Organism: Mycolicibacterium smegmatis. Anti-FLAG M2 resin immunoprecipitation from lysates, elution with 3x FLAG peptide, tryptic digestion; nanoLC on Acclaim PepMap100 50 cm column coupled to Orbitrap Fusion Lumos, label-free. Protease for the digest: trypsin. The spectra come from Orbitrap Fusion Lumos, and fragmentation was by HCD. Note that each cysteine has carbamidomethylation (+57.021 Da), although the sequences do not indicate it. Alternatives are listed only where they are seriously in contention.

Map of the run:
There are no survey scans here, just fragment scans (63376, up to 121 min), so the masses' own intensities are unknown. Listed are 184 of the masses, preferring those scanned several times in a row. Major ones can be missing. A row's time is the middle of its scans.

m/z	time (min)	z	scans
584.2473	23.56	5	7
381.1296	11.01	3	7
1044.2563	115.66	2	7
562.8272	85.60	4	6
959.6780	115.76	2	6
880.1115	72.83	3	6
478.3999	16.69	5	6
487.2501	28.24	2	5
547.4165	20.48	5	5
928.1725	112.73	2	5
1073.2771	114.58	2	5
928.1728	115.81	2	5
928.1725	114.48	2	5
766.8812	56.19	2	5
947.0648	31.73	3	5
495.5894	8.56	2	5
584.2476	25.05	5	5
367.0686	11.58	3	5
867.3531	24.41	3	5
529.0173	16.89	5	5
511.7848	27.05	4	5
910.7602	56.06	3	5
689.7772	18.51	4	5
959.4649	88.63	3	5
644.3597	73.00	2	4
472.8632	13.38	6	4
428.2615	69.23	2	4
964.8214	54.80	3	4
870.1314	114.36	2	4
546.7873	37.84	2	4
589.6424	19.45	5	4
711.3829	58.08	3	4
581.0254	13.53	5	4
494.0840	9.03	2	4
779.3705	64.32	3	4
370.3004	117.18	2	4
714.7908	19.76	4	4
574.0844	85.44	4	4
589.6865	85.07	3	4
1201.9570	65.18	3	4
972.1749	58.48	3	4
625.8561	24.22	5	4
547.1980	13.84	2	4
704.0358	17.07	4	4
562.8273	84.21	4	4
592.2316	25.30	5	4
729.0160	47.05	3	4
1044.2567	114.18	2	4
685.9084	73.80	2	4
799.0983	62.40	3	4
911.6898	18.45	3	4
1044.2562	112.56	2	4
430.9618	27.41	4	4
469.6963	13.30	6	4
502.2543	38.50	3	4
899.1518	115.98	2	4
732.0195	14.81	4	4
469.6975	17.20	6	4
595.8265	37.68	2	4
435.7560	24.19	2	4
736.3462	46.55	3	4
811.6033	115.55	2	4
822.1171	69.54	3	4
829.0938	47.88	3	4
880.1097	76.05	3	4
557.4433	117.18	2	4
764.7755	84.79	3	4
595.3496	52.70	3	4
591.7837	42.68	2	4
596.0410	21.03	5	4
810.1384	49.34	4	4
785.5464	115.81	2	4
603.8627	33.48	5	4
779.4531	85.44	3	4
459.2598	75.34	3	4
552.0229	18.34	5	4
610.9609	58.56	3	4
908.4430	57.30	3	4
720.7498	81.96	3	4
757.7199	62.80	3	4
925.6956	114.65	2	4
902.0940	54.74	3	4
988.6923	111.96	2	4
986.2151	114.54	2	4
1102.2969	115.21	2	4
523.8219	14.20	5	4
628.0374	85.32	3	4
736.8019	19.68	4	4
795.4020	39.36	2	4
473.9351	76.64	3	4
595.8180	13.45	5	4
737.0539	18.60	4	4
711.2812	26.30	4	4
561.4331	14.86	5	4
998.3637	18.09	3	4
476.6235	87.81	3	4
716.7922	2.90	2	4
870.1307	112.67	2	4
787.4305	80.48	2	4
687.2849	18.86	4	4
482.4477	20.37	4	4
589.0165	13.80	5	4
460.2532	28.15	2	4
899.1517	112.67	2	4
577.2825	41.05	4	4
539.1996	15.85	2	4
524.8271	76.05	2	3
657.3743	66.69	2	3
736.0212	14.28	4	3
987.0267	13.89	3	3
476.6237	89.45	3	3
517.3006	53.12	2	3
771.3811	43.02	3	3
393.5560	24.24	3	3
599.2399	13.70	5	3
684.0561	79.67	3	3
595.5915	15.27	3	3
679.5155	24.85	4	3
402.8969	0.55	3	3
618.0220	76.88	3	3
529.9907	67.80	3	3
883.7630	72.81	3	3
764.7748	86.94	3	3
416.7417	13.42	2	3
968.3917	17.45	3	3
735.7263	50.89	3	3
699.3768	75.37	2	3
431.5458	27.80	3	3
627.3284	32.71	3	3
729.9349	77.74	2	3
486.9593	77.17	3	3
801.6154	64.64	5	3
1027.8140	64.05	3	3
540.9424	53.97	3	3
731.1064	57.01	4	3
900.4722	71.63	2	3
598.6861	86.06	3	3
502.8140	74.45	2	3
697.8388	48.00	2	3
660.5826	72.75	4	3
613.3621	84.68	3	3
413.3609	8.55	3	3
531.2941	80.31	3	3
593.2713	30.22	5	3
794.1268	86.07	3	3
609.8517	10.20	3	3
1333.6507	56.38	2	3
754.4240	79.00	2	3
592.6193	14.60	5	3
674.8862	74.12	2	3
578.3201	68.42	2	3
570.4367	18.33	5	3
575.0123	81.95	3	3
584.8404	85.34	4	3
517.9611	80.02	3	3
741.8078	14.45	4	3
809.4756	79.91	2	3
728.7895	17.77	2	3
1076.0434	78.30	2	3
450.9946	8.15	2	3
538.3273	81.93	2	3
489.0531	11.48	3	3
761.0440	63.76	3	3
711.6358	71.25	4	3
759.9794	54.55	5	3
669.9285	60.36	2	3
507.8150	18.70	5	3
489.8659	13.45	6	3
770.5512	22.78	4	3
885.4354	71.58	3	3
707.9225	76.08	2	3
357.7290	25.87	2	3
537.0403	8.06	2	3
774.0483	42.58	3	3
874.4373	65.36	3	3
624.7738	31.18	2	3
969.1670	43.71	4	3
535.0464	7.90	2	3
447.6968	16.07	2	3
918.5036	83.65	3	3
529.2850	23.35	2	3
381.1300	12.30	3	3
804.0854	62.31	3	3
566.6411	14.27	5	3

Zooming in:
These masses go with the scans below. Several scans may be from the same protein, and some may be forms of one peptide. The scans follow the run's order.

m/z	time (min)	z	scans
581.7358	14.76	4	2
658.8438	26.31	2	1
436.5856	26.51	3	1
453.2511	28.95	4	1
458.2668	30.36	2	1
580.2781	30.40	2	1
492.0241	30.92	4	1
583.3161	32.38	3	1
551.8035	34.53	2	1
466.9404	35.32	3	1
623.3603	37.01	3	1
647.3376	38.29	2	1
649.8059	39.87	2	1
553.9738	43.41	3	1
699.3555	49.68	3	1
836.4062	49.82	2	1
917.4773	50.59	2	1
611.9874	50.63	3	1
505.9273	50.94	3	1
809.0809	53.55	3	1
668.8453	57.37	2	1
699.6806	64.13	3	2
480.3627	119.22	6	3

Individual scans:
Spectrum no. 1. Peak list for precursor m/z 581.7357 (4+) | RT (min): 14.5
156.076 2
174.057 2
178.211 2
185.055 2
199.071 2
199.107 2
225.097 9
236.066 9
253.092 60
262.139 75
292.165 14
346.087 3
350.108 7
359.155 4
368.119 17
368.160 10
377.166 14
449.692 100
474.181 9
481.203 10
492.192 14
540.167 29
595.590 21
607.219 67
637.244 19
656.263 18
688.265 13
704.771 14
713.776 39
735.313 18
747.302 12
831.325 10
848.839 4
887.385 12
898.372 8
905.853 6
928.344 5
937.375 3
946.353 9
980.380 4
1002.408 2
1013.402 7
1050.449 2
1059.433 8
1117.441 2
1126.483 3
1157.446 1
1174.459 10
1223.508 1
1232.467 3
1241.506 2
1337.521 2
Shortlist: no peptide assigned

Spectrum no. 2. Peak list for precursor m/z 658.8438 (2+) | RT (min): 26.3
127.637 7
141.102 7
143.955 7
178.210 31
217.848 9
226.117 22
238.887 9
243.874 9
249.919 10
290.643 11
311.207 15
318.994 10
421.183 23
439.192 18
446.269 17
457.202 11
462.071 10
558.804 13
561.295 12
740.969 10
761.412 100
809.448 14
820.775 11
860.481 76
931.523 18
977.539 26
Shortlist:
1. SGGPSAVTVDAVTR (confidence 0.90)
Source protein: Transcriptional regulator, TetR family protein (MSMEG_1430, A0QSC4)
Peak labels: [(446.269, "y4"), (561.295, "y5"), (761.412, "y7"), (860.481, "y8"), (931.523, "y9"), (457.202, "b6"), (439.192, "b6-18")]

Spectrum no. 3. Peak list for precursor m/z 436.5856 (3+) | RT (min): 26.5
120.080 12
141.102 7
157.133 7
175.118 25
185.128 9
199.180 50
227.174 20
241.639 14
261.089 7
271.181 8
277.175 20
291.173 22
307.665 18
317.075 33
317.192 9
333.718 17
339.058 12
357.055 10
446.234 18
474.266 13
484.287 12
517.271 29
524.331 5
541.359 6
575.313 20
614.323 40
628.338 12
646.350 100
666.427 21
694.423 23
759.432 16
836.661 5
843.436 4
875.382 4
Shortlist:
1. LDRVPLPAEAAR (confidence 0.99)
Source protein: Bbc-1 (MSMEI_1315, I7FFZ0)
Peak labels: [(175.118, "y1"), (317.192, "y3"), (446.234, "y4"), (517.271, "y5"), (614.323, "y6"), (307.665, "y6(2+)"), (484.287, "b4"), (291.173, "b5(2+)"), (694.423, "b6"), (666.427, "a6")]

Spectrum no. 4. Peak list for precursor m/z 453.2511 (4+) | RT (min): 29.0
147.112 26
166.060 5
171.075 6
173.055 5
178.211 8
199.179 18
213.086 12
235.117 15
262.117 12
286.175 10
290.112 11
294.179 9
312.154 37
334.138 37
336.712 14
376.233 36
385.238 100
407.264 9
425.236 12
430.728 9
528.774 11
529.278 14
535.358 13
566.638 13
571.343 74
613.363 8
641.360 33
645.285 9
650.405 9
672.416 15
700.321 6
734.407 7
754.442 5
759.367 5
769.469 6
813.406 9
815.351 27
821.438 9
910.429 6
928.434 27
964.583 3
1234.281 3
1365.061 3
Shortlist:
1. LIREELGDDPHKLFK (confidence 0.99)
Source protein: Bbc-1 (MSMEI_1315, I7FFZ0)
Peak labels: [(147.112, "y1"), (294.179, "y2"), (407.264, "y3"), (535.358, "y4"), (672.416, "y5"), (336.712, "y5(2+)"), (769.469, "y6"), (385.238, "y6(2+)"), (528.774, "y9(2+)"), (641.360, "b5"), (754.442, "b6"), (199.179, "a2"), (613.363, "a5"), (529.278, "y9(2+)+i")]

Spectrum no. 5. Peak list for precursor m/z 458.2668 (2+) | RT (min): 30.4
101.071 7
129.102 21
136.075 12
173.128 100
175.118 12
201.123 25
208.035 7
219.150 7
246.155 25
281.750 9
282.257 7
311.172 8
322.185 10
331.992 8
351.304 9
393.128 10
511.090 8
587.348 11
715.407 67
Shortlist:
1. TVGALLDAR (confidence 0.80)
2. none of these (confidence 0.20)
Source protein: ABC transporter ATP-binding protein (MSMEI_0779, I7G415), if the peptide is right
Peak labels: [(175.118, "y1"), (246.155, "y2"), (587.348, "y5"), (715.407, "y7"), (201.123, "b2"), (311.172, "b4-18"), (173.128, "a2")]

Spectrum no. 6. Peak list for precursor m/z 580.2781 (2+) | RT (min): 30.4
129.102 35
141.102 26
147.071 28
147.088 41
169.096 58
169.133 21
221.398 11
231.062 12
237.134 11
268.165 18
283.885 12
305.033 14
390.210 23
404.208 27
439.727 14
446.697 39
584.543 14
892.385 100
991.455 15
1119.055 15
Shortlist: no confident match

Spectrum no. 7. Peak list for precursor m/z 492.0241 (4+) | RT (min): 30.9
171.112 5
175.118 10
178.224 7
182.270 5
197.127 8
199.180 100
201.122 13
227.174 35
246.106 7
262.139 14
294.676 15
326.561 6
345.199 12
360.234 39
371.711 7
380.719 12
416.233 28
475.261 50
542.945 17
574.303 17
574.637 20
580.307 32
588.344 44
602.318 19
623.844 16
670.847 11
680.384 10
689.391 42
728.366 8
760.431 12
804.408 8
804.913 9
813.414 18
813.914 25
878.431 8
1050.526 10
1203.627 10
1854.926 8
Shortlist:
1. LILGLDHPTSGTATIDGKR (confidence 0.99)
Source protein: ABC transporter ATP-binding protein (MSMEI_0779, I7G415)
Peak labels: [(175.118, "y1"), (360.234, "y3"), (475.261, "y4"), (588.344, "y5"), (294.676, "y5(2+)"), (689.391, "y6"), (345.199, "y6(2+)"), (760.431, "y7"), (380.719, "y7(2+)"), (1203.627, "y12"), (602.318, "y12(2+)"), (670.847, "y13(2+)"), (728.366, "y14(2+)"), (813.414, "y16(2+)"), (580.307, "y17(3+)"), (227.174, "b2"), (371.711, "y7-18(2+)"), (804.408, "y16-18(2+)"), (199.180, "a2"), (171.112, "internal-LG"), (246.106, "internal-TSG"), (804.913, "y16-18(2+)+i"), (813.914, "y16(2+)+i")]

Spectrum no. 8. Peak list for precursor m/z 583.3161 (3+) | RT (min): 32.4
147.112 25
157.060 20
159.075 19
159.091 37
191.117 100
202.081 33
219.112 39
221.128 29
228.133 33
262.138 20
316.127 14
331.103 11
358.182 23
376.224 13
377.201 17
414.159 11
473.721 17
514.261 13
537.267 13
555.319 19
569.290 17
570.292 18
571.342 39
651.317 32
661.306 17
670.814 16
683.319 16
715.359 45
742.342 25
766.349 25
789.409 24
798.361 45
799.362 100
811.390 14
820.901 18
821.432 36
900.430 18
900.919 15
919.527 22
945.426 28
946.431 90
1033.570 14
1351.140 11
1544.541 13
Shortlist:
1. GLLDRVPPANPDEVQK (confidence 0.90)
Source protein: Bbc-1 (MSMEI_1315, I7FFZ0)
Peak labels: [(147.112, "y1"), (715.359, "y6"), (358.182, "y6(2+)"), (900.430, "y8"), (789.409, "y14(2+)"), (555.319, "b5"), (376.224, "b7(2+)"), (919.527, "b9"), (1033.570, "b10"), (811.390, "y7-18")]

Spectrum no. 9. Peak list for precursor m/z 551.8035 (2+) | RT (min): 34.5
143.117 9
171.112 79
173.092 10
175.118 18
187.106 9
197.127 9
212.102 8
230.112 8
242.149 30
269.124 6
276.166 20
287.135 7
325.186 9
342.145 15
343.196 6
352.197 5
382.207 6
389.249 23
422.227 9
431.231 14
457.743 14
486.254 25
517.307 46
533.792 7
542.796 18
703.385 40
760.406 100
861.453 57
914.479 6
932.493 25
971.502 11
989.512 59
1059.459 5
Shortlist:
1. IGATGWQITR (confidence 0.99)
Source protein: Bbc-1 (MSMEI_1315, I7FFZ0)
Peak labels: [(175.118, "y1"), (276.166, "y2"), (389.249, "y3"), (517.307, "y4"), (703.385, "y5"), (352.197, "y5(2+)"), (760.406, "y6"), (861.453, "y7"), (431.231, "y7(2+)"), (932.493, "y8"), (989.512, "y9"), (171.112, "b2"), (242.149, "b3"), (343.196, "b4"), (422.227, "y7-18(2+)"), (914.479, "y8-18"), (457.743, "y8-18(2+)"), (971.502, "y9-18"), (486.254, "y9-18(2+)"), (325.186, "b4-18"), (382.207, "b5-18"), (143.117, "a2"), (542.796, "prec-18(2+)"), (173.092, "internal-AT"), (212.102, "internal-GAT-18"), (230.112, "internal-GAT"), (287.135, "internal-GATG")]

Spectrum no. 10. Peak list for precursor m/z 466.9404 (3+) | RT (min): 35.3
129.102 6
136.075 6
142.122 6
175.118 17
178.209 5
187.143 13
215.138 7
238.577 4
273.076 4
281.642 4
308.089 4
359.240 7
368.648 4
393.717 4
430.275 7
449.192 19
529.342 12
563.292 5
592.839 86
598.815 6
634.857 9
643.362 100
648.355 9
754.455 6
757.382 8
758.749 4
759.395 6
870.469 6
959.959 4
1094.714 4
Shortlist:
1. ITGVRIDDVAAIR (confidence 0.99)
Source protein: Bbc-1 (MSMEI_1315, I7FFZ0)
Peak labels: [(175.118, "y1"), (359.240, "y3"), (430.275, "y4"), (529.342, "y5"), (759.395, "y7"), (592.839, "y11(2+)"), (643.362, "y12(2+)"), (215.138, "b2"), (870.469, "b8"), (187.143, "a2")]

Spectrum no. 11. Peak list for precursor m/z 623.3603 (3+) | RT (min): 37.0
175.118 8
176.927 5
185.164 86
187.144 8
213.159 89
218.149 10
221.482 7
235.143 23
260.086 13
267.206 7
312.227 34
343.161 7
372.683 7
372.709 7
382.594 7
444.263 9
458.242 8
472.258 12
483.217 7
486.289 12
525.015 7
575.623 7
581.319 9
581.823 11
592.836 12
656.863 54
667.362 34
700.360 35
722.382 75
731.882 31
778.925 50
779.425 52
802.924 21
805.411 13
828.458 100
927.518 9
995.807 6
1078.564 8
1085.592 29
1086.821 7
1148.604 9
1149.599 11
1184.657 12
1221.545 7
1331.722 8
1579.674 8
Shortlist:
1. IVVLMGAVGTVKPEGQAAK (confidence 0.99)
Source protein: Bbc-1 (MSMEI_1315, I7FFZ0)
Peak labels: [(218.149, "y2"), (700.360, "y7"), (828.458, "y8"), (927.518, "y9"), (1085.592, "y11"), (1184.657, "y12"), (592.836, "y12(2+)"), (656.863, "y14(2+)"), (722.382, "y15(2+)"), (778.925, "y16(2+)"), (213.159, "b2"), (312.227, "b3"), (185.164, "a2"), (483.217, "internal-PEGQA"), (779.425, "y16(2+)+i")]

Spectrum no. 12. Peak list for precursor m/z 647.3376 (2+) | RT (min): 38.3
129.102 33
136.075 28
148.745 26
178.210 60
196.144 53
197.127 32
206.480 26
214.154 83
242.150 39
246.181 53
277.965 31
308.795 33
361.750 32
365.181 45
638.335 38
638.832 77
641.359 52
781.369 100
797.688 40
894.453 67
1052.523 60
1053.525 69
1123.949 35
Shortlist:
1. QLSALADAYDVK (confidence 0.90)
Source protein: Bbc-1 (MSMEI_1315, I7FFZ0)
Peak labels: [(246.181, "y2"), (781.369, "y7"), (894.453, "y8"), (1052.523, "y10"), (242.150, "b2"), (129.102, "y1-18"), (214.154, "a2"), (638.335, "prec-18(2+)"), (136.075, "immonium Y"), (1053.525, "y10+i")]

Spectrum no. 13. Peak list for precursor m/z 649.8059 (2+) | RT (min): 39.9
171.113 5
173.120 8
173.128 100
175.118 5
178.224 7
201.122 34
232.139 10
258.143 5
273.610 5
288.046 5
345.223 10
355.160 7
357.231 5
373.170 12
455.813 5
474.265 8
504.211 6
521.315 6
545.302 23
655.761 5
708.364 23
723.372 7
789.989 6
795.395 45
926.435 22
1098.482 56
Shortlist:
1. SLGDMSYAEIGR (confidence 0.99)
Source protein: Bbc-1 (MSMEI_1315, I7FFZ0)
Peak labels: [(175.118, "y1"), (232.139, "y2"), (345.223, "y3"), (474.265, "y4"), (545.302, "y5"), (708.364, "y6"), (795.395, "y7"), (926.435, "y8"), (1098.482, "y10"), (201.122, "b2"), (258.143, "b3"), (373.170, "b4"), (504.211, "b5"), (355.160, "b4-18"), (173.128, "a2"), (171.113, "internal-LG")]

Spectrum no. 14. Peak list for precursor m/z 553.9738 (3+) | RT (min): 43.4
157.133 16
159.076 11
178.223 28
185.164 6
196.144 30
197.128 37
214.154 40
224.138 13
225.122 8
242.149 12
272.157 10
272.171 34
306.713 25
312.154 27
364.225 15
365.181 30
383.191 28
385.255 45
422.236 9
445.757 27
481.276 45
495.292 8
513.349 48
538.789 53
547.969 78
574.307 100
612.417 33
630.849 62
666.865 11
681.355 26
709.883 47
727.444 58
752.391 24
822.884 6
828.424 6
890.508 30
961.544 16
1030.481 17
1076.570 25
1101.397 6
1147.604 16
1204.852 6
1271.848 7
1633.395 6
Compared with scan 12, this peptide measures about 366.24 Da heavier. Shared peaks include that scan's b2. Moved by the same mass: that scan's y2 to 612.417 (y5 here), y7 to 1147.604 (y10 here).
Shortlist:
1. QLSALADAYDVKLPR (confidence 0.99)
Source protein: Bbc-1 (MSMEI_1315, I7FFZ0)
Peak labels: [(272.171, "y2"), (385.255, "y3"), (513.349, "y4"), (612.417, "y5"), (306.713, "y5(2+)"), (727.444, "y6"), (364.225, "y6(2+)"), (890.508, "y7"), (445.757, "y7(2+)"), (961.544, "y8"), (481.276, "y8(2+)"), (1076.570, "y9"), (538.789, "y9(2+)"), (1147.604, "y10"), (574.307, "y10(2+)"), (630.849, "y11(2+)"), (709.883, "y13(2+)"), (242.149, "b2"), (224.138, "b2-18"), (225.122, "b2-17"), (312.154, "b3-17"), (383.191, "b4-17"), (495.292, "b5-18"), (681.355, "b7-18"), (752.391, "b8-18"), (1030.481, "b10-18"), (214.154, "a2"), (547.969, "prec-18(3+)"), (159.076, "internal-SA"), (272.157, "internal-LSA")]

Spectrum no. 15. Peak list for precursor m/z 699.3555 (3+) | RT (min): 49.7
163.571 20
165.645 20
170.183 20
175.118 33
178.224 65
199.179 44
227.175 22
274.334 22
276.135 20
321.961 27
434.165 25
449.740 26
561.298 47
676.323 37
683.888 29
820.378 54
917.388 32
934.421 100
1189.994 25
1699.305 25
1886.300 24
Shortlist:
1. LIASTTVTEFVNGSDADTVR (confidence 0.90)
Source protein: ABC transporter ATP-binding protein (MSMEI_0779, I7G415)
Peak labels: [(175.118, "y1"), (561.298, "y5"), (676.323, "y6"), (820.378, "y8"), (934.421, "y9"), (227.175, "b2"), (917.388, "y9-17"), (199.179, "a2")]

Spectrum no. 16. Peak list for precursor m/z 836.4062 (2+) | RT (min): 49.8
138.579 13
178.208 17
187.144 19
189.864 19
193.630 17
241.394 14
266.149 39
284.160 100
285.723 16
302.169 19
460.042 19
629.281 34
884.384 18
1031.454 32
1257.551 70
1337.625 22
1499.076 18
Shortlist:
1. LSTLPEFDYATCVR (confidence 0.90)
Source protein: Transcriptional regulator, TetR family protein (MSMEG_1430, A0QSC4)
Peak labels: [(884.384, "y7"), (1031.454, "y8"), (1257.551, "y10"), (629.281, "y10(2+)"), (302.169, "b3"), (284.160, "b3-18")]

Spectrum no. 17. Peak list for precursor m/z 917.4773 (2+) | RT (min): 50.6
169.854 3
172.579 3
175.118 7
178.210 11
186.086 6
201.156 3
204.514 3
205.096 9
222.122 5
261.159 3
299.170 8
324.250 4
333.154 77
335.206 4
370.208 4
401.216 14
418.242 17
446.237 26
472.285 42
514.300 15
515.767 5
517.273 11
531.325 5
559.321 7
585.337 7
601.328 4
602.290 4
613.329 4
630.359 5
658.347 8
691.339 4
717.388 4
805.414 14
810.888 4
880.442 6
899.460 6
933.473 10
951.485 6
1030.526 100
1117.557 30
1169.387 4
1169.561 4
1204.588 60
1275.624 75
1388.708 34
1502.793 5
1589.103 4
Shortlist:
1. FGQIIASSPGAFGEPLSR (confidence 0.99)
Source protein: Bbc-1 (MSMEI_1315, I7FFZ0)
Peak labels: [(175.118, "y1"), (472.285, "y4"), (601.328, "y5"), (658.347, "y6"), (805.414, "y7"), (933.473, "y9"), (1030.526, "y10"), (515.767, "y10(2+)"), (1117.557, "y11"), (1204.588, "y12"), (1275.624, "y13"), (1388.708, "y14"), (205.096, "b2"), (333.154, "b3"), (446.237, "b4"), (559.321, "b5"), (630.359, "b6"), (717.388, "b7"), (613.329, "b6-17"), (418.242, "a4"), (531.325, "a5"), (186.086, "internal-GQ"), (299.170, "internal-GQI")]

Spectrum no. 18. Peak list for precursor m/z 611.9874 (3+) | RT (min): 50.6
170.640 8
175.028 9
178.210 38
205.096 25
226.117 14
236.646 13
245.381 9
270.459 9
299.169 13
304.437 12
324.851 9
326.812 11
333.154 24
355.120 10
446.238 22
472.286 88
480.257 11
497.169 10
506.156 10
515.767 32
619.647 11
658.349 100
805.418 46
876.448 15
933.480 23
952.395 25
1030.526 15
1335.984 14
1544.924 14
The same neutral mass as scan 17, in a different charge state and at about the same time. Recurring here: scan 17's b3, b4, y4, y6, y7, y9, y10 and y10(2+).
Shortlist:
1. FGQIIASSPGAFGEPLSR (confidence 0.99)
Source protein: Bbc-1 (MSMEI_1315, I7FFZ0)
Peak labels: [(472.286, "y4"), (236.646, "y4(2+)"), (658.349, "y6"), (805.418, "y7"), (876.448, "y8"), (933.480, "y9"), (1030.526, "y10"), (515.767, "y10(2+)"), (205.096, "b2"), (333.154, "b3"), (446.238, "b4"), (226.117, "internal-PGA"), (299.169, "internal-GQI")]

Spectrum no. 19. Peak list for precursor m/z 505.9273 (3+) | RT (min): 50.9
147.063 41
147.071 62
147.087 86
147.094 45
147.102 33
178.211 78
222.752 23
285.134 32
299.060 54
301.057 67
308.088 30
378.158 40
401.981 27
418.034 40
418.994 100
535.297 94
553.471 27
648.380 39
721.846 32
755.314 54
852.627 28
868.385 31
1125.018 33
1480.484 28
Shortlist:
1. HFPSGNDLLAAAFR (confidence 0.90)
Source protein: Transcriptional regulator, TetR family protein (MSMEG_1430, A0QSC4)
Peak labels: [(535.297, "y5"), (648.380, "y6"), (285.134, "b2"), (755.314, "b7"), (378.158, "b7(2+)"), (868.385, "b8")]

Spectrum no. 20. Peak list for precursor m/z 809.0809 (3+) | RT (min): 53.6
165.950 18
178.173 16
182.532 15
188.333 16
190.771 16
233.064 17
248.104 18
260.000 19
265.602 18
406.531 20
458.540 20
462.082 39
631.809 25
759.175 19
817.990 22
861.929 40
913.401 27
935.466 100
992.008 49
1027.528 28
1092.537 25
Shortlist:
1. ELEALFPDRPEPADETVLEVR (confidence 0.60)
2. none of these (confidence 0.40)
Source protein: Ribose transport ATP-binding protein RbsA (MSMEG_3602, A0QYB7), if the peptide is right
Peak labels: [(861.929, "y15(2+)"), (935.466, "y16(2+)"), (992.008, "y17(2+)"), (1027.528, "y18(2+)")]

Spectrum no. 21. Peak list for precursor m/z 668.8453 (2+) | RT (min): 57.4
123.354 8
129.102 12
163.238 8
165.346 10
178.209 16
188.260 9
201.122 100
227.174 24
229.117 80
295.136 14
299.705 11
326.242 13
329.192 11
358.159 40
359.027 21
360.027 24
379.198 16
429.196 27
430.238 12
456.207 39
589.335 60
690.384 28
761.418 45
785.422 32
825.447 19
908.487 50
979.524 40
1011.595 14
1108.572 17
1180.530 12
Shortlist:
1. DLEAFATPLTMK (confidence 0.99)
Source protein: Bbc-1 (MSMEI_1315, I7FFZ0)
Peak labels: [(379.198, "y3"), (589.335, "y5"), (690.384, "y6"), (761.418, "y7"), (908.487, "y8"), (979.524, "y9"), (1108.572, "y10"), (229.117, "b2"), (358.159, "b3"), (429.196, "b4"), (129.102, "y1-18"), (201.122, "a2")]

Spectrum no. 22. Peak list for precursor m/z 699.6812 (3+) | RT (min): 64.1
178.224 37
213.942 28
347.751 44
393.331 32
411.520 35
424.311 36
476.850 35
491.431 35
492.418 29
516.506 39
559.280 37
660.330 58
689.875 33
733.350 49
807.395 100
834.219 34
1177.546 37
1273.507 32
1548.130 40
Shortlist:
1. VAEQYAAPFEAIFTSPEAR (confidence 0.90)
Source protein: Transcriptional regulator, TetR family protein (MSMEG_1430, A0QSC4)
Peak labels: [(559.280, "y5"), (660.330, "y6"), (807.395, "y7"), (733.350, "b7"), (1177.546, "b11")]

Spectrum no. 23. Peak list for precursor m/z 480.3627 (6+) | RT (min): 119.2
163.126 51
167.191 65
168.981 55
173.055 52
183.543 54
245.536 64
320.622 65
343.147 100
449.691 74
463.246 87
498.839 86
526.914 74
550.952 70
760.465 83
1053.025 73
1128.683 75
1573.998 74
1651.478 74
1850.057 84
Shortlist: unknown

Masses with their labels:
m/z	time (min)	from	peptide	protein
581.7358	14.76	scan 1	no label	-
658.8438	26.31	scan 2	SGGPSAVTVDAVTR	Transcriptional regulator, TetR family protein (A0QSC4)
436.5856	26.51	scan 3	LDRVPLPAEAAR	Bbc-1 (I7FFZ0)
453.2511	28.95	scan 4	LIREELGDDPHKLFK	Bbc-1 (I7FFZ0)
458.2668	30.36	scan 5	TVGALLDAR (uncertain)	ABC transporter ATP-binding protein (I7G415), if the peptide is right
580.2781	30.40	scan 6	no label	-
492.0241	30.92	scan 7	LILGLDHPTSGTATIDGKR	ABC transporter ATP-binding protein (I7G415)
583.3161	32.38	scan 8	GLLDRVPPANPDEVQK	Bbc-1 (I7FFZ0)
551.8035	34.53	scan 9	IGATGWQITR	Bbc-1 (I7FFZ0)
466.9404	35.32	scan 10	ITGVRIDDVAAIR	Bbc-1 (I7FFZ0)
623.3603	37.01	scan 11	IVVLMGAVGTVKPEGQAAK	Bbc-1 (I7FFZ0)
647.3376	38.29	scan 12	QLSALADAYDVK	Bbc-1 (I7FFZ0)
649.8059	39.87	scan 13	SLGDMSYAEIGR	Bbc-1 (I7FFZ0)
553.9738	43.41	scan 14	QLSALADAYDVKLPR	Bbc-1 (I7FFZ0)
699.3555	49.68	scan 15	LIASTTVTEFVNGSDADTVR	ABC transporter ATP-binding protein (I7G415)
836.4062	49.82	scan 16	LSTLPEFDYATCVR	Transcriptional regulator, TetR family protein (A0QSC4)
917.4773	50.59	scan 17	FGQIIASSPGAFGEPLSR	Bbc-1 (I7FFZ0)
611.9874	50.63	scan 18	FGQIIASSPGAFGEPLSR	Bbc-1 (I7FFZ0)
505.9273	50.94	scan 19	HFPSGNDLLAAAFR	Transcriptional regulator, TetR family protein (A0QSC4)
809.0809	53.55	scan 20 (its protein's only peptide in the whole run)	ELEALFPDRPEPADETVLEVR (uncertain)	Ribose transport ATP-binding protein RbsA (A0QYB7), if the peptide is right (rests on one peptide)
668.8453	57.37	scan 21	DLEAFATPLTMK	Bbc-1 (I7FFZ0)
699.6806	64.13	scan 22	VAEQYAAPFEAIFTSPEAR	Transcriptional regulator, TetR family protein (A0QSC4)
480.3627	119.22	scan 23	no label	-

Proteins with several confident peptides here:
- Scans 2, 16, 19 and 22: 4 peptides of Transcriptional regulator, TetR family protein (MSMEG_1430, A0QSC4). These scans cover residues 27-40, 52-65, 132-150 and 174-187 of its 211 residues.
- Scans 3, 4, 8, 9, 10, 11, 12, 13, 14, 17, 18 and 21: 11 peptides of Bbc-1 (MSMEI_1315, I7FFZ0). These scans cover residues 16-37, 74-91, 95-125, 249-261 and 343-400 of its 473 residues.
- Scans 7 and 15: 2 peptides of ABC transporter ATP-binding protein (MSMEI_0779, I7G415). These scans cover residues 46-64 and 205-224 of its 303 residues. Scan 5 may belong here too.